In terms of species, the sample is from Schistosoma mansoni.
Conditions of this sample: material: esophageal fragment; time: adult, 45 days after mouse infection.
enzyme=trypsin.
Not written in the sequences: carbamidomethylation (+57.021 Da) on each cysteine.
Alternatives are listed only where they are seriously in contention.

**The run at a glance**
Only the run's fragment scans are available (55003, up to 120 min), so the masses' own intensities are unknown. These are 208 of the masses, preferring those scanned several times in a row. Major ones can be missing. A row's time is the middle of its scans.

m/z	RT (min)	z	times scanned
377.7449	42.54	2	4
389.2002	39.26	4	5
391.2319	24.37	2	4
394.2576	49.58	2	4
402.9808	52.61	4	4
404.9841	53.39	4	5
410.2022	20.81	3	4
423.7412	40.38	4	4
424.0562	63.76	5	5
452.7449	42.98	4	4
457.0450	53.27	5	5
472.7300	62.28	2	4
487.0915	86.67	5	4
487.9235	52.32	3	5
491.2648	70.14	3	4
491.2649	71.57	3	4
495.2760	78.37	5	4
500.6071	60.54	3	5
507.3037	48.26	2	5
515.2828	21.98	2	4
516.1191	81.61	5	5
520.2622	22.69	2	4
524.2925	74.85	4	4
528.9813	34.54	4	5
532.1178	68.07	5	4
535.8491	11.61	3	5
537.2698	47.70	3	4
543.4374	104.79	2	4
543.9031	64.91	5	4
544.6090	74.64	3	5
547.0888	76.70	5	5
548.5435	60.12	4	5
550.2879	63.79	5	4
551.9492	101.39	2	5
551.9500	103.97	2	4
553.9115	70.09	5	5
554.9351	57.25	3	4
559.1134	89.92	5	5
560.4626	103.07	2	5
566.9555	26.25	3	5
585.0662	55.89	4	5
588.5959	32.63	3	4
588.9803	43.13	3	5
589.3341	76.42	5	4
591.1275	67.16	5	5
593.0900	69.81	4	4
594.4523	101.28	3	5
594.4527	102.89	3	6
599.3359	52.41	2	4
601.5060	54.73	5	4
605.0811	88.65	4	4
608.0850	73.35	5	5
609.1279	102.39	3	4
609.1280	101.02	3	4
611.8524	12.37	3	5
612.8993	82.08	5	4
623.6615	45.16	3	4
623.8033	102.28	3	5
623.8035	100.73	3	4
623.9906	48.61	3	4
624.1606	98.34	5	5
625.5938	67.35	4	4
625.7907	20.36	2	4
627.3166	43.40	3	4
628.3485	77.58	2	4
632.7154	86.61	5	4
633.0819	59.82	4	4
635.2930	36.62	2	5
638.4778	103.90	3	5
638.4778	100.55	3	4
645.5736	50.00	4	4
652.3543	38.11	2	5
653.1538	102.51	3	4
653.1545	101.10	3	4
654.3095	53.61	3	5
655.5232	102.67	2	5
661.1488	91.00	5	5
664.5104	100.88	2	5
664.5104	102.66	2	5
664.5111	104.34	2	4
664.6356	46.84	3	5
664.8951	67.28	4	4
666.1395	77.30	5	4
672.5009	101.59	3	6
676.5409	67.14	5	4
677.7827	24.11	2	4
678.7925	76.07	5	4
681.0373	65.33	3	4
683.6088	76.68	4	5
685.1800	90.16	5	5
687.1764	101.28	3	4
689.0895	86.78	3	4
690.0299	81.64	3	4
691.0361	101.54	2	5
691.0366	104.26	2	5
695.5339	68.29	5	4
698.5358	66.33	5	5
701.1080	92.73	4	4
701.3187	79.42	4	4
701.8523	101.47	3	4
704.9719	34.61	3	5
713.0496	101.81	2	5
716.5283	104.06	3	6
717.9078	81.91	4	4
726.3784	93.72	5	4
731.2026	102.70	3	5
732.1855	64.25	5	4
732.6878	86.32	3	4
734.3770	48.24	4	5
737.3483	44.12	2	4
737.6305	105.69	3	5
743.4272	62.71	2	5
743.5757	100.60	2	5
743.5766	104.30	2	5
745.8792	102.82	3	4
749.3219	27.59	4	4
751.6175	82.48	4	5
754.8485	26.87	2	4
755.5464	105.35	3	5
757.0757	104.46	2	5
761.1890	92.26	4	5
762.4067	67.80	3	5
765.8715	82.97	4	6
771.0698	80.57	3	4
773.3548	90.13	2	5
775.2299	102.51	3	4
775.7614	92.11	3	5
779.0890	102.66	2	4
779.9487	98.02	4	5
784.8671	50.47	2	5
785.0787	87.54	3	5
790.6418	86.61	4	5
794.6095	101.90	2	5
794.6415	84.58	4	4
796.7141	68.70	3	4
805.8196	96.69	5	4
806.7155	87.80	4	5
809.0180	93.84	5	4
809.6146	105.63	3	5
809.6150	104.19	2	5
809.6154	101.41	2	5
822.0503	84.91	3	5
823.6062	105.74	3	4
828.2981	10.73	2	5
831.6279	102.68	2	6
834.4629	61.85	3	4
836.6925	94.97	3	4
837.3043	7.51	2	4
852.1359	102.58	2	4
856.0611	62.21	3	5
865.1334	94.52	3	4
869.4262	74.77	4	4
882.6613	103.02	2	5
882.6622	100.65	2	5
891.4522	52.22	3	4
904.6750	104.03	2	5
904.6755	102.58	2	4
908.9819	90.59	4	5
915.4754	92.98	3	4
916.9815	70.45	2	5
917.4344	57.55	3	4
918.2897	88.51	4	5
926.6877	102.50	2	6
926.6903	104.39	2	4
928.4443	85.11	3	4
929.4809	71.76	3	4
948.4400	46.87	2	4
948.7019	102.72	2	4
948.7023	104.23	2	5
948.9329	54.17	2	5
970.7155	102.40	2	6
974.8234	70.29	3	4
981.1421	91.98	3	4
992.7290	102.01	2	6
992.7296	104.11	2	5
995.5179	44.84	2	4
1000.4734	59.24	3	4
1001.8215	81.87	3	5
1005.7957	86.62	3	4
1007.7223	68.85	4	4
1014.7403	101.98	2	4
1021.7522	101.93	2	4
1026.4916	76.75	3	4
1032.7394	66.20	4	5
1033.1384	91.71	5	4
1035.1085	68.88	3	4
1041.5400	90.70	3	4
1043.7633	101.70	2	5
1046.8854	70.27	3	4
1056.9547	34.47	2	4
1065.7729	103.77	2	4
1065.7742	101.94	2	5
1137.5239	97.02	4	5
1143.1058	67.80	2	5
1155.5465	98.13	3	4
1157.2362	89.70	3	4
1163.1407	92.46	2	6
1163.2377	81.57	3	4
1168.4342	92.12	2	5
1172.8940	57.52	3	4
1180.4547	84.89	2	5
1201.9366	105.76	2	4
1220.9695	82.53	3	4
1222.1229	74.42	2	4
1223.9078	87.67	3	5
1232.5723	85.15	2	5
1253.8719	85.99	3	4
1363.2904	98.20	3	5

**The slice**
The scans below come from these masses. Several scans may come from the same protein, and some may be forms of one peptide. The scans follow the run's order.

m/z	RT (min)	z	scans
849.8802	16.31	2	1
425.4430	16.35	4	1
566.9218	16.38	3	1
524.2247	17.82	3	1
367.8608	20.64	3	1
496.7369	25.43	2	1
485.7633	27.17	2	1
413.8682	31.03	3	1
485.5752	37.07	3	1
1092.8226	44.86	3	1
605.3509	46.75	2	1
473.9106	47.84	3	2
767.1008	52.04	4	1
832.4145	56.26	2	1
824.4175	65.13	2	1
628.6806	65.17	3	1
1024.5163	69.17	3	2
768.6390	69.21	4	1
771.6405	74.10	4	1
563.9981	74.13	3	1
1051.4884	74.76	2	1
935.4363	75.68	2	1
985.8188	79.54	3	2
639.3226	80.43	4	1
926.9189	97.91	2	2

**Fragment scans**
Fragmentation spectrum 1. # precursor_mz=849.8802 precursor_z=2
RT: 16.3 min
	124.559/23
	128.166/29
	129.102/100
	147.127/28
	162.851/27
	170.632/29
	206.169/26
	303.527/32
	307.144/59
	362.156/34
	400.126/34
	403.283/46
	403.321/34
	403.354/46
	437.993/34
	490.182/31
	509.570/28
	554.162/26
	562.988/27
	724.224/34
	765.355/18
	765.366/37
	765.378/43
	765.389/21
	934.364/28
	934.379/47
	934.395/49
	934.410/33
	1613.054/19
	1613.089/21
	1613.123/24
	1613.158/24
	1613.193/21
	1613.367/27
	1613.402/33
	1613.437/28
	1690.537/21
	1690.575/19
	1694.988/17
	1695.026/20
Annotation:
307.14  y(2) +CK
934.40  y(7)
765.37  b(7)
129.10  y(1)-H2O
Sequences that fit:
1. KGGFCSKPNQCQCK, weak, 60%

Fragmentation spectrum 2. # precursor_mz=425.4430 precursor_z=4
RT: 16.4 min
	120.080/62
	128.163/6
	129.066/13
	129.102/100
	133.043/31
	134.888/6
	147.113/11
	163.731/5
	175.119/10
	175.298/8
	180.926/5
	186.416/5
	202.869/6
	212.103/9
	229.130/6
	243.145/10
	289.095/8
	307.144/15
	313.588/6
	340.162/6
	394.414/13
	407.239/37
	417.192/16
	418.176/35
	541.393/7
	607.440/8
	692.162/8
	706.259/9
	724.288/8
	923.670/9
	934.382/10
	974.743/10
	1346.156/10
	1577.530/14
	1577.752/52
Annotation:
147.11  y(1) +K
307.14  y(2) +C
934.38  y(7)
243.15  b(3) +KGG
129.10  y(1)-H2O
417.19  y(3)-H2O
418.18  y(3)-NH3
706.26  y(5)-NH3
340.16  internal-PNQ
120.08  immonium F
133.04  immonium C(cam)
Sequences that fit:
1. KGGFCSKPNQCQCK, strong, 90%

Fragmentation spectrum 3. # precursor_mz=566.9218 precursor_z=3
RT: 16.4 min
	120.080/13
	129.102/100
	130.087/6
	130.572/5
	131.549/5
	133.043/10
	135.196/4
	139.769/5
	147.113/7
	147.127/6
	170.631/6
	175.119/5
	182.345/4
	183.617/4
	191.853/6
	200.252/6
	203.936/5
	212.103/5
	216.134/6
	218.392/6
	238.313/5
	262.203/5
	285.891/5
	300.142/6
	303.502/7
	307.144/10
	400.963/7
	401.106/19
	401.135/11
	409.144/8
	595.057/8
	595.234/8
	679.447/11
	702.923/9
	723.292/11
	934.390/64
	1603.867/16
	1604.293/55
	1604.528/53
Same neutral mass as scan 2, at another charge and at about the same time. Recurring here: that scan's y(1), y(2) and y(7).
Annotation:
147.11  y(1) +K
307.14  y(2) +C
595.23  y(4) +CQ
723.29  y(5) +Q
934.39  y(7) +PN
129.10  y(1)-H2O
130.09  y(1)-NH3
120.08  immonium F
133.04  immonium C(cam)
Sequences that fit:
1. KGGFCSKPNQCQCK, strong, 90%

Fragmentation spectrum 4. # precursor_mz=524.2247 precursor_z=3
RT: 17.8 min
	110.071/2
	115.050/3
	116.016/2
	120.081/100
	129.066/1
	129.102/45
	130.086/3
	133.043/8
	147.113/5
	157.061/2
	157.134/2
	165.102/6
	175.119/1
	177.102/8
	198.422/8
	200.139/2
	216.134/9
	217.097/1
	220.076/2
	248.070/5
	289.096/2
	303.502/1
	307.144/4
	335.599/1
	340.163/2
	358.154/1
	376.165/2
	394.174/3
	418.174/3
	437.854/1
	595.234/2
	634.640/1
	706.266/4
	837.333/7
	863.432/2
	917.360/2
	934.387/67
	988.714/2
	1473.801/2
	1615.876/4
Compared with scan 2, the neutral mass is about 128.09 Da lighter. Shared peaks include scan 2's y(1), y(2) and y(7). Moved by the same mass: scan 2's b(3) to 115.05 (b(2) here).
Annotation:
147.11  y(1) +K
307.14  y(2) +C
595.23  y(4) +CQ
837.33  y(6) +NQ
934.39  y(7) +P
115.05  b(2) +GG
129.10  y(1)-H2O
130.09  y(1)-NH3
418.17  y(3)-NH3
706.27  y(5)-NH3
917.36  y(7)-NH3
216.13  internal-SK
220.08  internal-CS-CO
248.07  internal-CS
289.10  internal-QC
340.16  internal-PNQ
358.15  internal-CSK-H2O
376.17  internal-CSK
120.08  immonium F
133.04  immonium C(cam)
Sequences that fit:
1. GGFCSKPNQCQCK, very strong, 99%

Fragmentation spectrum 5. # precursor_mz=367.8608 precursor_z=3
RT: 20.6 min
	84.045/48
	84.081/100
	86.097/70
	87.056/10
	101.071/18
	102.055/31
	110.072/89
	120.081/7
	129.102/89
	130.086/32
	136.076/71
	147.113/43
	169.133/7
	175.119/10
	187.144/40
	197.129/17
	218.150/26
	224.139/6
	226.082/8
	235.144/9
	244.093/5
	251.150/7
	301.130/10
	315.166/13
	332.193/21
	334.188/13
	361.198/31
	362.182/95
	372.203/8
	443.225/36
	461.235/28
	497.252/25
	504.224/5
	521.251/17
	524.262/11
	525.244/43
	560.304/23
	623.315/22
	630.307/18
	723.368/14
Annotation:
147.11  y(1) +K
218.15  y(2) +A
332.19  y(3) +N
461.24  y(4) +E
560.30  y(5) +V
723.37  y(6) +Y
129.10  y(1)-H2O
130.09  y(1)-NH3
315.17  y(3)-NH3
443.23  y(4)-H2O
224.14  b(2)-H2O
361.20  b(3)-H2O
524.26  b(4)-H2O
525.24  b(4)-NH3
101.07  a(1)
226.08  internal-EN-H2O
244.09  internal-EN
251.15  internal-IH
301.13  internal-HY
84.05  immonium E-H2O
84.08  immonium K-NH3
86.10  immonium L/I
87.06  immonium N
102.06  immonium E
110.07  immonium H
136.08  immonium Y
Sequences that fit:
1. QIHYVENAK, very strong, 99%

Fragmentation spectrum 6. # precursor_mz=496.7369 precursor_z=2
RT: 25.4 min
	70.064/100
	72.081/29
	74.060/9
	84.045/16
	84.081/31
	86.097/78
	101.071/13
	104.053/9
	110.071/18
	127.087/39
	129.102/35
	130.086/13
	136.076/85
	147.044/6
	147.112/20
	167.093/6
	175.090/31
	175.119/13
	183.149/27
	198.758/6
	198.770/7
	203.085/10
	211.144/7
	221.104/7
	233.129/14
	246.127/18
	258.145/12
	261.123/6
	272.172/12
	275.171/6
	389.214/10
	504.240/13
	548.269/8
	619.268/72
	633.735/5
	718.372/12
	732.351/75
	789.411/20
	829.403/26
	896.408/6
Annotation:
147.11  y(1) +K
275.17  y(2) +Q
389.21  y(3) +N
504.24  y(4) +D
619.27  y(5) +D
732.35  y(6) +L
829.40  y(7) +P
261.12  b(2) +YP
129.10  y(1)-H2O
130.09  y(1)-NH3
258.15  y(2)-NH3
233.13  a(2)
183.15  internal-PL-CO
211.14  internal-PL
70.06  immonium P
84.05  immonium Q-NH3
84.08  immonium K-NH3
86.10  immonium L/I
101.07  immonium Q
136.08  immonium Y
Sequences that fit:
1. YPLDDNQK, very strong, 99%

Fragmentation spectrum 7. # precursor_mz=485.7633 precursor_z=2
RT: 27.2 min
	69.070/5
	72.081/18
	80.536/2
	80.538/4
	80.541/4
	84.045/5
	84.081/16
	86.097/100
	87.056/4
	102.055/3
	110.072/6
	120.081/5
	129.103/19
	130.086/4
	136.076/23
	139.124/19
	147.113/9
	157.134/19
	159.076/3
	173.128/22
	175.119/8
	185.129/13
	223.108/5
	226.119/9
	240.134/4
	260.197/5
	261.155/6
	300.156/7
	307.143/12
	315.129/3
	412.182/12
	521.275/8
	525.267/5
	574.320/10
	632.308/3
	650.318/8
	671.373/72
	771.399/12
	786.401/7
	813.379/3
Annotation:
147.11  y(1) +K
260.20  y(2) +I
574.32  y(5) +GEQ
671.37  y(6) +P
786.40  y(7) +D
185.13  b(2) +IA
300.16  b(3) +D
129.10  y(1)-H2O
130.09  y(1)-NH3
157.13  a(2)
315.13  internal-GEQ
412.18  internal-PGEQ
525.27  internal-PGEQI
84.05  immonium E-H2O
84.08  immonium K-NH3
86.10  immonium L/I
102.06  immonium E
Sequences that fit:
1. IADPGEQIK, very strong, 99%

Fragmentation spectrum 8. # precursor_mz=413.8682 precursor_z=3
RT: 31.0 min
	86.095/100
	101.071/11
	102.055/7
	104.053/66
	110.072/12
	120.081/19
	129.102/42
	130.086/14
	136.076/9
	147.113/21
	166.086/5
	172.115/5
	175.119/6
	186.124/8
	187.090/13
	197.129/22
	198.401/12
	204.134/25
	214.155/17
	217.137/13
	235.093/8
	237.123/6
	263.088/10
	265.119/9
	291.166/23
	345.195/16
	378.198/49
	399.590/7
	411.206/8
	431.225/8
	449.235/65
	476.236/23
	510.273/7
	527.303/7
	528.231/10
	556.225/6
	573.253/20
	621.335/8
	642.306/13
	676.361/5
Annotation: -
Sequences that fit: unknown

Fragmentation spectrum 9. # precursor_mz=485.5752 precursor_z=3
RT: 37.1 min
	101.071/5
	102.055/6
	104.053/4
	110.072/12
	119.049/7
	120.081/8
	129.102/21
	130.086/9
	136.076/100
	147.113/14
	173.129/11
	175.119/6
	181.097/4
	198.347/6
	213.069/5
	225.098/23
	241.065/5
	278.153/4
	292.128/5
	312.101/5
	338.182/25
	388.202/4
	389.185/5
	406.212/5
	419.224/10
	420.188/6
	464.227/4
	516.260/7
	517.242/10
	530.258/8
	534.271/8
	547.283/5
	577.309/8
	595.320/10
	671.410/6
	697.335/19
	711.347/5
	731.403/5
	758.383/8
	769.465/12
Annotation:
147.11  y(1) +K
278.15  y(2) +M
406.21  y(3) +Q
534.27  y(4) +Q
697.34  y(5) +Y
225.10  b(2) +SH
338.18  b(3) +I
595.32  b(6) +ISG
758.38  b(7) +Y
129.10  y(1)-H2O
130.09  y(1)-NH3
388.20  y(3)-H2O
389.19  y(3)-NH3
516.26  y(4)-H2O
517.24  y(4)-NH3
577.31  b(6)-H2O
292.13  internal-YQ
420.19  internal-YQQ
101.07  immonium Q
104.05  immonium M
110.07  immonium H
136.08  immonium Y
Sequences that fit:
1. SHIISGYYQQMK, very strong, 99%

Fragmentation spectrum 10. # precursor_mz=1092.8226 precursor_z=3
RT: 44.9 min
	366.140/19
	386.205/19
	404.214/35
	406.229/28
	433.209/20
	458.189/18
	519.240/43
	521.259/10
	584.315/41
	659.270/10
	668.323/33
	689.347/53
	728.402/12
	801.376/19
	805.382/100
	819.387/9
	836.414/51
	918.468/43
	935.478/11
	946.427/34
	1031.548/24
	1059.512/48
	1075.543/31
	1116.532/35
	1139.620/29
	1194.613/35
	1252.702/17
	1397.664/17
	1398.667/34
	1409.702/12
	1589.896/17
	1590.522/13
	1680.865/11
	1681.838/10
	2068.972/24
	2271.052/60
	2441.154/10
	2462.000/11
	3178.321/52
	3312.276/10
Annotation: -
Sequences that fit: no confident match

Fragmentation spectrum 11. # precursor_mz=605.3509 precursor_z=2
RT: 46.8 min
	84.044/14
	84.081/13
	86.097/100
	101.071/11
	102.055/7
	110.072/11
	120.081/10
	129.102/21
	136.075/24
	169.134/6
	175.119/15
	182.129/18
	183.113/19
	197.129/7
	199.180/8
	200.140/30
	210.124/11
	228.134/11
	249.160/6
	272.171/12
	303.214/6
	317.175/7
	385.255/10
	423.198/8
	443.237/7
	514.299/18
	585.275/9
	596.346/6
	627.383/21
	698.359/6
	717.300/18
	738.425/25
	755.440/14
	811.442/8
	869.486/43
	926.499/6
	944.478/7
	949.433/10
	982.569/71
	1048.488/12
Annotation:
175.12  y(1) +R
272.17  y(2) +P
385.26  y(3) +L
514.30  y(4) +E
627.38  y(5) +I
755.44  y(6) +Q
869.49  y(7) +N
982.57  y(8) +I
228.13  b(2) +QV
210.12  b(2)-H2O
101.07  a(1)
200.14  a(2)
596.35  parent-H2O++
84.04  immonium E-H2O
86.10  immonium L/I
102.06  immonium E
Sequences that fit:
1. QVINQIELPR, very strong, 99%

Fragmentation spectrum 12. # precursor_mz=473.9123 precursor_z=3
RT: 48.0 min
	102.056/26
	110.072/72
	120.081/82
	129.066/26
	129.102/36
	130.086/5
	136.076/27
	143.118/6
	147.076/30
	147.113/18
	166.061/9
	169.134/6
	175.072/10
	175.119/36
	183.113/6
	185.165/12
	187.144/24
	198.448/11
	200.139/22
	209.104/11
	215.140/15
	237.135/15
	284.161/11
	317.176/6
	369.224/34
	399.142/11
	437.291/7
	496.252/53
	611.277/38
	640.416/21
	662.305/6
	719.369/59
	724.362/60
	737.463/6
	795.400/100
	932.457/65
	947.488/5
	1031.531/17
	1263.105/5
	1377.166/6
Annotation:
175.12  y(1) +R
496.25  y(4) +SFS
611.28  y(5) +D
724.36  y(6) +L
795.40  y(7) +A
932.46  y(8) +H
1031.53  y(9) +V
175.07  b(2) +SS
147.08  a(2)
187.14  internal-TI-CO
209.10  internal-HA
215.14  internal-TI
237.14  internal-VH
110.07  immonium H
120.08  immonium F
Sequences that fit:
1. SSTIVHALDSFSR, very strong, 99%

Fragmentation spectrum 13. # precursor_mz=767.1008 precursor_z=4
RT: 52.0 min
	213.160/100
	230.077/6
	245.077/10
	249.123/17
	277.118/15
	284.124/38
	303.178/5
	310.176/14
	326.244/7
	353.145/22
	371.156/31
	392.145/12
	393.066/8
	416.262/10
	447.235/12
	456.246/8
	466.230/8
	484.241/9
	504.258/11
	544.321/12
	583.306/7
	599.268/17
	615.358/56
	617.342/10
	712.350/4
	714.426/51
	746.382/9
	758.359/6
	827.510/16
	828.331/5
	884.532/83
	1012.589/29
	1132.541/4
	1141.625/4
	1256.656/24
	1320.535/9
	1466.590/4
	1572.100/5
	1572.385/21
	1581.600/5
Annotation:
310.18  y(2) +YK
447.24  y(3) +H
504.26  y(4) +G
617.34  y(5) +L
746.38  y(6) +E
1132.54  y(9) +RDD
213.16  b(2) +IV
326.24  b(3) +I
284.12  internal-PAD
371.16  internal-PADS
484.24  internal-PADSI
599.27  internal-PADSID
Sequences that fit:
1. IVIPADSIDNDNDYCIDRDDELGHYK, strong, 90%
Probably co-isolated: FEDEQGLVAQLQR, charge 2, m/z 766.89; its peaks: b(2) 277.12, y(2) 303.18, b(3) 392.15, y(3) 416.26, y(4) 544.32, y(5) 615.36, y(6) 714.43, y(7) 827.51, y(8) 884.53, y(9) 1012.59, y(11) 1256.66

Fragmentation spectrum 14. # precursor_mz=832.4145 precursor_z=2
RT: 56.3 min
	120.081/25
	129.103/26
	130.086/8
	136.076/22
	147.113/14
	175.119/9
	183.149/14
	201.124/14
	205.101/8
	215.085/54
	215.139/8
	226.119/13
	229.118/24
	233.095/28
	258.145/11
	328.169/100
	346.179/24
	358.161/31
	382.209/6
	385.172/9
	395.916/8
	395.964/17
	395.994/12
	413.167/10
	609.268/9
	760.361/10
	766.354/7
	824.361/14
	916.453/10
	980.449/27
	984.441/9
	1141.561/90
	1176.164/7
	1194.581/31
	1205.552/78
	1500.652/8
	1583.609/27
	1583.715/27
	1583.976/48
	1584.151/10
Annotation:
147.11  y(1) +K
609.27  y(4) +WM(ox)E
824.36  y(6) +SQ
980.45  y(8) +GV
1205.55  y(10) +PQ
233.10  b(2) +MT
346.18  b(3) +I
129.10  y(1)-H2O
130.09  y(1)-NH3
258.15  y(2)-H2O
760.36  y(6)-CH4SO
916.45  y(8)-CH4SO
1141.56  y(10)-CH4SO
215.09  b(2)-H2O
328.17  b(3)-H2O
205.10  a(2)
215.14  internal-TI
226.12  internal-PQ
382.21  internal-PQGV
Sequences that fit:
1. MTIIPQGVSQWM(ox)EK, very strong, 99%

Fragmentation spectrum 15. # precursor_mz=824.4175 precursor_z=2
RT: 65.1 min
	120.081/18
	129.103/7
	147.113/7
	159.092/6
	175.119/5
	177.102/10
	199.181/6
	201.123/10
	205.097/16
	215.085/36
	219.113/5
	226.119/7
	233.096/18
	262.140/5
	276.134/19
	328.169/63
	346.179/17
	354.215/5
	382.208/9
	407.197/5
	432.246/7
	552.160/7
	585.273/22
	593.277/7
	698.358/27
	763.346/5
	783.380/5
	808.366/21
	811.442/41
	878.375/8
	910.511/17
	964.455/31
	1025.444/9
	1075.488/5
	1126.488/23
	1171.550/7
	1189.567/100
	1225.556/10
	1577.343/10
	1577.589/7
Compared with scan 14, this peptide measures about 15.99 Da lighter. Recurring here: that scan's b(2), b(3) and y(1). Moved by the same mass: that scan's y(4) to 593.28, y(6) to 808.37, y(8) to 964.46, y(10) to 1189.57.
Annotation:
147.11  y(1) +K
407.20  y(3) +ME
593.28  y(4) +W
808.37  y(6) +SQ
964.46  y(8) +GV
1189.57  y(10) +PQ
233.10  b(2) +MT
346.18  b(3) +I
129.10  y(1)-H2O
1075.49  y(9)-NH3
1171.55  y(10)-H2O
215.09  b(2)-H2O
328.17  b(3)-H2O
226.12  internal-PQ
382.21  internal-PQGV
159.09  immonium W
Sequences that fit:
1. MTIIPQGVSQWMEK, very strong, 99%

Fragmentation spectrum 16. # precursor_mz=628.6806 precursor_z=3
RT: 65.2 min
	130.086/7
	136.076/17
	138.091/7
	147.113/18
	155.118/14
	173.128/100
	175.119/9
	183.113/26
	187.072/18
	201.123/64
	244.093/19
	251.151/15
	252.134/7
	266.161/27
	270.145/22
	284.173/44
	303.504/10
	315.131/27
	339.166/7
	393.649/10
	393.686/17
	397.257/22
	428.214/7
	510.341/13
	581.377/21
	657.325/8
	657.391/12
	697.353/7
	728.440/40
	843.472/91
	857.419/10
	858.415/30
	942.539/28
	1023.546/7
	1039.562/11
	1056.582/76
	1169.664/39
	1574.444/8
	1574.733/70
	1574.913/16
Annotation:
147.11  y(1) +K
284.17  y(2) +H
397.26  y(3) +I
510.34  y(4) +L
581.38  y(5) +A
728.44  y(6) +F
843.47  y(7) +D
942.54  y(8) +V
1056.58  y(9) +N
1169.66  y(10) +L
201.12  b(2) +VT
130.09  y(1)-NH3
266.16  y(2)-H2O
1039.56  y(9)-NH3
183.11  b(2)-H2O
270.15  b(3)-H2O
697.35  b(7)-H2O
1023.55  b(10)-H2O
173.13  a(2)
187.07  internal-AD
244.09  internal-DQ
251.15  internal-IH
315.13  internal-ADQ
428.21  internal-IADQ
Sequences that fit:
1. VTSIADQLNVDFALIHK, very strong, 99%

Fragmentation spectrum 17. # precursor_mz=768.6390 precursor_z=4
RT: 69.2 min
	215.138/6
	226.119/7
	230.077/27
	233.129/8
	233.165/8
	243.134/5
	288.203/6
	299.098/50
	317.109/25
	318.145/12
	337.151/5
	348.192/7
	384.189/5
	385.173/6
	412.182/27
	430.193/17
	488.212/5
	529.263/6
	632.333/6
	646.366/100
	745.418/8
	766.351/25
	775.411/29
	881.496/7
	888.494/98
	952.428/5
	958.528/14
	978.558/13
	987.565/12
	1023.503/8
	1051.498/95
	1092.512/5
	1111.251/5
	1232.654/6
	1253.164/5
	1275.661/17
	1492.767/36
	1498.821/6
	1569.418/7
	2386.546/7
Annotation:
646.37  y(5)
775.41  y(6) +E
888.49  y(7) +I
987.57  y(8) +V
1232.65  y(11) +GST
1492.77  y(13) +PY
230.08  b(2) +DN
317.11  b(3) +S
430.19  b(4) +L
529.26  b(5) +V
1092.51  b(20)++
299.10  b(3)-H2O
412.18  b(4)-H2O
215.14  internal-IE-CO
226.12  internal-PQ
243.13  internal-IE
318.15  internal-PYG
Sequences that fit:
1. DNSLVPPYSSPHWVPYGSTVIEPQFVR, strong, 90%

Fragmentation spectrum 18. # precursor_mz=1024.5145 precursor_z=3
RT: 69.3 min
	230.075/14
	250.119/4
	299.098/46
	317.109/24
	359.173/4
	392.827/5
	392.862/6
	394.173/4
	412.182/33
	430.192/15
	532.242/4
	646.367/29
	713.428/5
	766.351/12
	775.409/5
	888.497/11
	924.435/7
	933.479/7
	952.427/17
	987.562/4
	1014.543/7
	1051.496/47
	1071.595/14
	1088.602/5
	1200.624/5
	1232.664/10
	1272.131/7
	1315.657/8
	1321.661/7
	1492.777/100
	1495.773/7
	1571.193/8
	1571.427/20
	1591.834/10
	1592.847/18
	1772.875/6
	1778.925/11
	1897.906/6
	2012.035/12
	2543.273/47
The same neutral mass as scan 17, at another charge and at about the same time. The peaks in common include scan 17's b(3), b(4), y(5), y(6), y(7), y(8), y(11) and y(13).
Annotation:
646.37  y(5)
775.41  y(6) +E
888.50  y(7) +I
987.56  y(8) +V
1088.60  y(9) +T
1232.66  y(11) +GS
1492.78  y(13) +PY
1591.83  y(14) +V
2012.04  y(17) +PHW
2543.27  y(22)
1272.13  y(22)++
1321.66  y(23)++ +V
230.08  b(2) +DN
317.11  b(3) +S
430.19  b(4) +L
1071.60  y(9)-NH3
299.10  b(3)-H2O
412.18  b(4)-H2O
532.24  internal-PPYSS
1592.85  y(14) isotope
Sequences that fit:
1. DNSLVPPYSSPHWVPYGSTVIEPQFVR, very strong, 99%

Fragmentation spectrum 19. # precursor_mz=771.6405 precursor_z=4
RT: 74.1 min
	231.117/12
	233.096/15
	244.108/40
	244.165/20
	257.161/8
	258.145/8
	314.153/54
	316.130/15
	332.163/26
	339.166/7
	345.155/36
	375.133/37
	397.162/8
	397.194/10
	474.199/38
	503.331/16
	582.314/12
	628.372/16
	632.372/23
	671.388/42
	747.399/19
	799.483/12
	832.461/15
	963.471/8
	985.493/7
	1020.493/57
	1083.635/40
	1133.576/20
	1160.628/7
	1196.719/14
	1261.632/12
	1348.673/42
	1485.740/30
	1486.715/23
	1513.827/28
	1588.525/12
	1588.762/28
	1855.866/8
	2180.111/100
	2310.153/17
Annotation:
503.33  y(4)
632.37  y(5) +E
747.40  y(6) +D
963.47  y(8) +SE
1020.49  y(9) +G
1133.58  y(10) +L
1261.63  y(11) +Q
1348.67  y(12) +S
985.49  y(17)++
2180.11  y(19) +PI
332.16  b(3) +VTM
1485.74  b(13)
314.15  b(3)-H2O
231.12  internal-MV
233.10  internal-TM
244.11  internal-GW
258.15  internal-VTG
316.13  internal-WE
345.16  internal-TGW
474.20  internal-TGWE
582.31  internal-PILEE
Sequences that fit:
1. VTMVTGWEPILEELHSQLGSEDESLRK, strong, 90%

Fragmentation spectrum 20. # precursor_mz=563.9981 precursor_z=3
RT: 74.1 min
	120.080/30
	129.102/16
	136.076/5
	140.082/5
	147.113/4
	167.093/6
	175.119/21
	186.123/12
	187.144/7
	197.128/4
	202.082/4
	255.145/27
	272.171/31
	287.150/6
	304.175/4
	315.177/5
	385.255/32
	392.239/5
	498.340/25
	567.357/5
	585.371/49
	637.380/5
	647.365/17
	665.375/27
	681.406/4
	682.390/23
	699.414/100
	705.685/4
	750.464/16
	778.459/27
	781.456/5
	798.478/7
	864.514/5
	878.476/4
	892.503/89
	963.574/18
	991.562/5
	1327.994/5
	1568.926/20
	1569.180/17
Annotation:
175.12  y(1) +R
272.17  y(2) +P
385.26  y(3) +L
498.34  y(4) +L
585.37  y(5) +S
699.41  y(6) +N
798.48  y(7) +V
304.18  b(2) +FR
665.38  b(5) +FLT
778.46  b(6) +L
892.50  b(7) +N
991.56  b(8) +V
255.15  y(2)-NH3
567.36  y(5)-H2O
681.41  y(6)-H2O
682.39  y(6)-NH3
781.46  y(7)-NH3
287.15  b(2)-NH3
647.37  b(5)-H2O
637.38  a(5)
750.46  a(6)
963.57  a(8)
202.08  internal-NS
120.08  immonium F
Sequences that fit:
1. FRFLTLNVNSLLPR, very strong, 99%

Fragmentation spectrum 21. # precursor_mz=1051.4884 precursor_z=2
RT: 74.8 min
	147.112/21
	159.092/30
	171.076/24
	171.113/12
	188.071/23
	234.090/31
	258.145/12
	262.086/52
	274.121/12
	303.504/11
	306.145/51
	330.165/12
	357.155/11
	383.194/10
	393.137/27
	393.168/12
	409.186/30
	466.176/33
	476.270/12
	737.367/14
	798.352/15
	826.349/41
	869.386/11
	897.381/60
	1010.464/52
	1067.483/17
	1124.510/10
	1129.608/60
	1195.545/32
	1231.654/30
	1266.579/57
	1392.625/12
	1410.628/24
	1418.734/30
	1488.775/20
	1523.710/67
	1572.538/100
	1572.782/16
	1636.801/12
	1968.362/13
Annotation:
306.15  y(2) +TW
466.18  y(3) +C
826.35  b(7)
897.38  b(8) +A
1010.46  b(9) +L
1067.48  b(10) +G
1124.51  b(11) +G
1195.55  b(12) +A
1266.58  b(13) +A
1410.63  b(15) +SG
1523.71  b(16) +L
1636.80  b(17) +I
1392.63  b(15)-H2O
798.35  a(7)
869.39  a(8)
171.11  internal-LG
234.09  internal-CT-CO
258.15  internal-SGL
262.09  internal-CT
274.12  internal-IC
159.09  immonium W
Sequences that fit:
1. SDSWVNHALGGAASGLICTW, very strong, 99%

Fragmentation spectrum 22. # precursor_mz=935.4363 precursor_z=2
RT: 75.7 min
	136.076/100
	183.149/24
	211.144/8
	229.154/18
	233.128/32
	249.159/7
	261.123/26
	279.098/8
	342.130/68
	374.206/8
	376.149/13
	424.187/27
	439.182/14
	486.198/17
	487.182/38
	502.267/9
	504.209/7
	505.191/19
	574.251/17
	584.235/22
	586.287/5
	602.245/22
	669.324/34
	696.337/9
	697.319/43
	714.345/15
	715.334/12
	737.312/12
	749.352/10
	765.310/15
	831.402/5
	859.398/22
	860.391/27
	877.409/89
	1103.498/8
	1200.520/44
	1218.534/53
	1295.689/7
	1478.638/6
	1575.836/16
Annotation:
229.15  y(2) +LP
504.21  b(4)
714.35  b(6) +PI
877.41  b(7) +Y
1103.50  b(9) +PE
1218.53  b(10) +D
1478.64  b(12) +PY
211.14  y(2)-H2O
374.21  y(3)-H2O
749.35  y(6)-H2O
486.20  b(4)-H2O
487.18  b(4)-NH3
584.24  b(5)-NH3
696.34  b(6)-H2O
697.32  b(6)-NH3
859.40  b(7)-H2O
860.39  b(7)-NH3
1200.52  b(10)-H2O
233.13  internal-PY-CO
261.12  internal-PY
279.10  internal-YD
342.13  internal-PED
376.15  internal-PYD
424.19  internal-PYY
439.18  internal-PEDP
505.19  internal-YPED
586.29  internal-PYDPI
602.25  internal-PEDPY
715.33  internal-PIYPED
765.31  internal-PEDPYY
136.08  immonium Y
Sequences that fit:
1. QPYDPIYPEDPYYLP, very strong, 99%

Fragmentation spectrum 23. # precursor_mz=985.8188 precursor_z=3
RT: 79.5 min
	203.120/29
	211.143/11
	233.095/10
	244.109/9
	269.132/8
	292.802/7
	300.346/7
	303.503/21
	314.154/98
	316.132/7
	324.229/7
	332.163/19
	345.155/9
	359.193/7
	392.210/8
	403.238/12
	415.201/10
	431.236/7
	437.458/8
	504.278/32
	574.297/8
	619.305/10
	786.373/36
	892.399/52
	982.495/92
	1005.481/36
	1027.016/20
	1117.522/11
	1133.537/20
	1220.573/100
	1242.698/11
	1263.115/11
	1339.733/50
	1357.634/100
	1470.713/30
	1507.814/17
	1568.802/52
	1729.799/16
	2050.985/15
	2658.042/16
Against scan 19, this peptide measures about 128.10 Da lighter. Shared peaks include that scan's b(3). Moved by the same mass: scan 19's y(5) to 504.28 (y(4) here), y(6) to 619.31 (y(5) here), y(9) to 892.40 (y(8) here), y(10) to 1005.48 (y(9) here), y(11) to 1133.54 (y(10) here).
Annotation:
504.28  y(4)
619.31  y(5) +D
892.40  y(8) +GSE
1005.48  y(9) +L
1133.54  y(10) +Q
1220.57  y(11) +S
1357.63  y(12) +H
1470.71  y(13) +L
1263.12  y(22)++
332.16  b(3) +VTM
431.24  b(4) +V
314.15  b(3)-H2O
403.24  a(4)
211.14  internal-PI
233.10  internal-TM
244.11  internal-GW
324.23  internal-PIL
345.16  internal-TGW
Sequences that fit:
1. VTMVTGWEPILEELHSQLGSEDESLR, strong, 90%

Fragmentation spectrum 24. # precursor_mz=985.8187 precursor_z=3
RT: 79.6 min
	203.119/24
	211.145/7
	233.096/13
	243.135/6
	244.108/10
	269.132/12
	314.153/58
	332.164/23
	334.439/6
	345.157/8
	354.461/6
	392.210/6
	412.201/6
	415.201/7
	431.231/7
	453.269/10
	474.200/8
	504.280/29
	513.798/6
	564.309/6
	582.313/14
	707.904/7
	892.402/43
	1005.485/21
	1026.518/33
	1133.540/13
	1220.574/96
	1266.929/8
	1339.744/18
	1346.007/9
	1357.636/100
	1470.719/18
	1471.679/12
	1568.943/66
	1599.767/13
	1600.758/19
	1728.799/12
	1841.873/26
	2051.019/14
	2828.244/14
The same precursor as scan 23 and at about the same time. The peaks in common include that scan's b(4), y(4), y(8), y(9), y(10), y(11), y(12) and y(13).
Annotation:
504.28  y(4)
892.40  y(8)
1005.49  y(9) +L
1133.54  y(10) +Q
1220.57  y(11) +S
1357.64  y(12) +H
1470.72  y(13) +L
1599.77  y(14) +E
1728.80  y(15) +E
1841.87  y(16) +L
1026.52  y(18)++ +PI
332.16  b(3) +VTM
431.23  b(4) +V
314.15  b(3)-H2O
211.15  internal-PI
233.10  internal-TM
243.14  internal-LE
244.11  internal-GW
345.16  internal-TGW
453.27  internal-EPIL
474.20  internal-TGWE
582.31  internal-PILEE
1600.76  y(14) isotope
Sequences that fit:
1. VTMVTGWEPILEELHSQLGSEDESLR, very strong, 99%

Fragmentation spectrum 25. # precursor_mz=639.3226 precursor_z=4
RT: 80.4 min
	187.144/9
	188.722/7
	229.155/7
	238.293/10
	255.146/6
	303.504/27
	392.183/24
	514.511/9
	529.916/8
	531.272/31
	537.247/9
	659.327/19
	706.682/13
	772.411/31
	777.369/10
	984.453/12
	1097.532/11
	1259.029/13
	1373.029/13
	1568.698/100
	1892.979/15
Annotation:
531.27  y(4)
659.33  y(5) +Q
772.41  y(6) +L
255.15  y(2)-NH3
187.14  a(2)
Sequences that fit:
1. LTWSHKLAEMAQEWALQCVPR, weak, 60%

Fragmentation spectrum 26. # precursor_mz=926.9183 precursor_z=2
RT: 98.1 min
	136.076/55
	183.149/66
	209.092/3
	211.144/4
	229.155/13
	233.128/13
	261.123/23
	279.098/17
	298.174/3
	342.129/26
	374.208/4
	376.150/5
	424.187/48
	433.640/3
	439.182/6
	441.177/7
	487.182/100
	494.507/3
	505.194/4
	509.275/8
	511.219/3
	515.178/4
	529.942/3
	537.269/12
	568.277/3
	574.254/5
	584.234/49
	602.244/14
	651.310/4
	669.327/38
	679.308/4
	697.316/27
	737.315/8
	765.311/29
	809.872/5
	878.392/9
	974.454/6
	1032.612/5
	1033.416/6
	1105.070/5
Compared with scan 22, the neutral mass is about 17.04 Da lighter. The peaks in common include that scan's y(2). Shifted by that mass: scan 22's b(4) to 487.18, b(6) to 697.32.
Annotation:
229.16  y(2) +LP
209.09  b(2) +(pyro)-QP
487.18  b(4) +YD
584.23  b(5) +P
697.32  b(6) +I
211.14  y(2)-H2O
374.21  y(3)-H2O
537.27  y(4)-H2O
878.39  y(7)-H2O
679.31  b(6)-H2O
669.33  a(6)
342.13  internal-PED
376.15  internal-PYD
424.19  internal-PYY
439.18  internal-PEDP
505.19  internal-YPED
602.24  internal-PEDPY
765.31  internal-PEDPYY
136.08  immonium Y
Sequences that fit:
1. (pyro)-QPYDPIYPEDPYYLP, strong, 90%

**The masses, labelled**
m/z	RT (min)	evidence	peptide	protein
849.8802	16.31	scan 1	KGGFCSKPNQCQCK (uncertain)	Putative macroglobulin/complement (A0A3Q0KJ08), if the peptide is right
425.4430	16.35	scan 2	KGGFCSKPNQCQCK	Putative macroglobulin/complement (A0A3Q0KJ08)
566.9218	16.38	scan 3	KGGFCSKPNQCQCK	Putative macroglobulin/complement (A0A3Q0KJ08)
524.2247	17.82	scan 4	GGFCSKPNQCQCK	Putative macroglobulin/complement (A0A3Q0KJ08)
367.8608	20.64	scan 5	QIHYVENAK	Putative macroglobulin/complement (A0A3Q0KJ08)
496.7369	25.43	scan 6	YPLDDNQK	Putative macroglobulin/complement (A0A3Q0KJ08)
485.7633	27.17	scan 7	IADPGEQIK	Putative macroglobulin/complement (A0A3Q0KJ08)
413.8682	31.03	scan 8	unknown	-
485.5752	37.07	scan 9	SHIISGYYQQMK	Putative macroglobulin/complement (A0A3Q0KJ08)
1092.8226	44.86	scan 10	unknown	-
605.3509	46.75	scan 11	QVINQIELPR	Putative macroglobulin/complement (A0A3Q0KJ08)
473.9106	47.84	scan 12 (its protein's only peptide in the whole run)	SSTIVHALDSFSR	Putative transportin (A0A3Q0KS59) (rests on one peptide)
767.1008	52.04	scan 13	IVIPADSIDNDNDYCIDRDDELGHYK	Putative macroglobulin/complement (A0A3Q0KJ08)
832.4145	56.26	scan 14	MTIIPQGVSQWM(ox)EK	Putative macroglobulin/complement (A0A3Q0KJ08)
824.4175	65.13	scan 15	MTIIPQGVSQWMEK	Putative macroglobulin/complement (A0A3Q0KJ08)
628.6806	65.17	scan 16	VTSIADQLNVDFALIHK	ribose-phosphate diphosphokinase (G4VE33)
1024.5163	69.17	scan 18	DNSLVPPYSSPHWVPYGSTVIEPQFVR	Vesicular integral-membrane protein vip36 (Mannose-binding lectin 2)-related (G4M103)
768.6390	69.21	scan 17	DNSLVPPYSSPHWVPYGSTVIEPQFVR	Vesicular integral-membrane protein vip36 (Mannose-binding lectin 2)-related (G4M103)
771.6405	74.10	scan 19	VTMVTGWEPILEELHSQLGSEDESLRK	Putative macroglobulin/complement (A0A3Q0KJ08)
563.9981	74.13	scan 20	FRFLTLNVNSLLPR	Putative macroglobulin/complement (A0A3Q0KJ08)
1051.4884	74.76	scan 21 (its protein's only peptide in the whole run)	SDSWVNHALGGAASGLICTW	Rhomboid domain-containing protein (A0A3Q0KRJ0) (rests on one peptide)
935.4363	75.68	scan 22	QPYDPIYPEDPYYLP	DIF_9 (Q1WMM8)
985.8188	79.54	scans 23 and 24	VTMVTGWEPILEELHSQLGSEDESLR	Putative macroglobulin/complement (A0A3Q0KJ08)
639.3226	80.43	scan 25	LTWSHKLAEMAQEWALQCVPR (uncertain)	DIF_9 (Q1WMM8), if the peptide is right
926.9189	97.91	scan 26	(pyro)-QPYDPIYPEDPYYLP	DIF_9 (Q1WMM8)

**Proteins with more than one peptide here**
- Scans 2, 3, 4, 5, 6, 7, 9, 11, 13, 14, 15, 19, 20, 23 and 24: 12 peptides of Putative macroglobulin/complement (A0A3Q0KJ08). These scans cover residues 196-209, 663-688, 720-733, 892-914, 1394-1405, 1720-1737, 1821-1847 and 1888-1896 of its 2124 residues. Scan 1 may belong here too.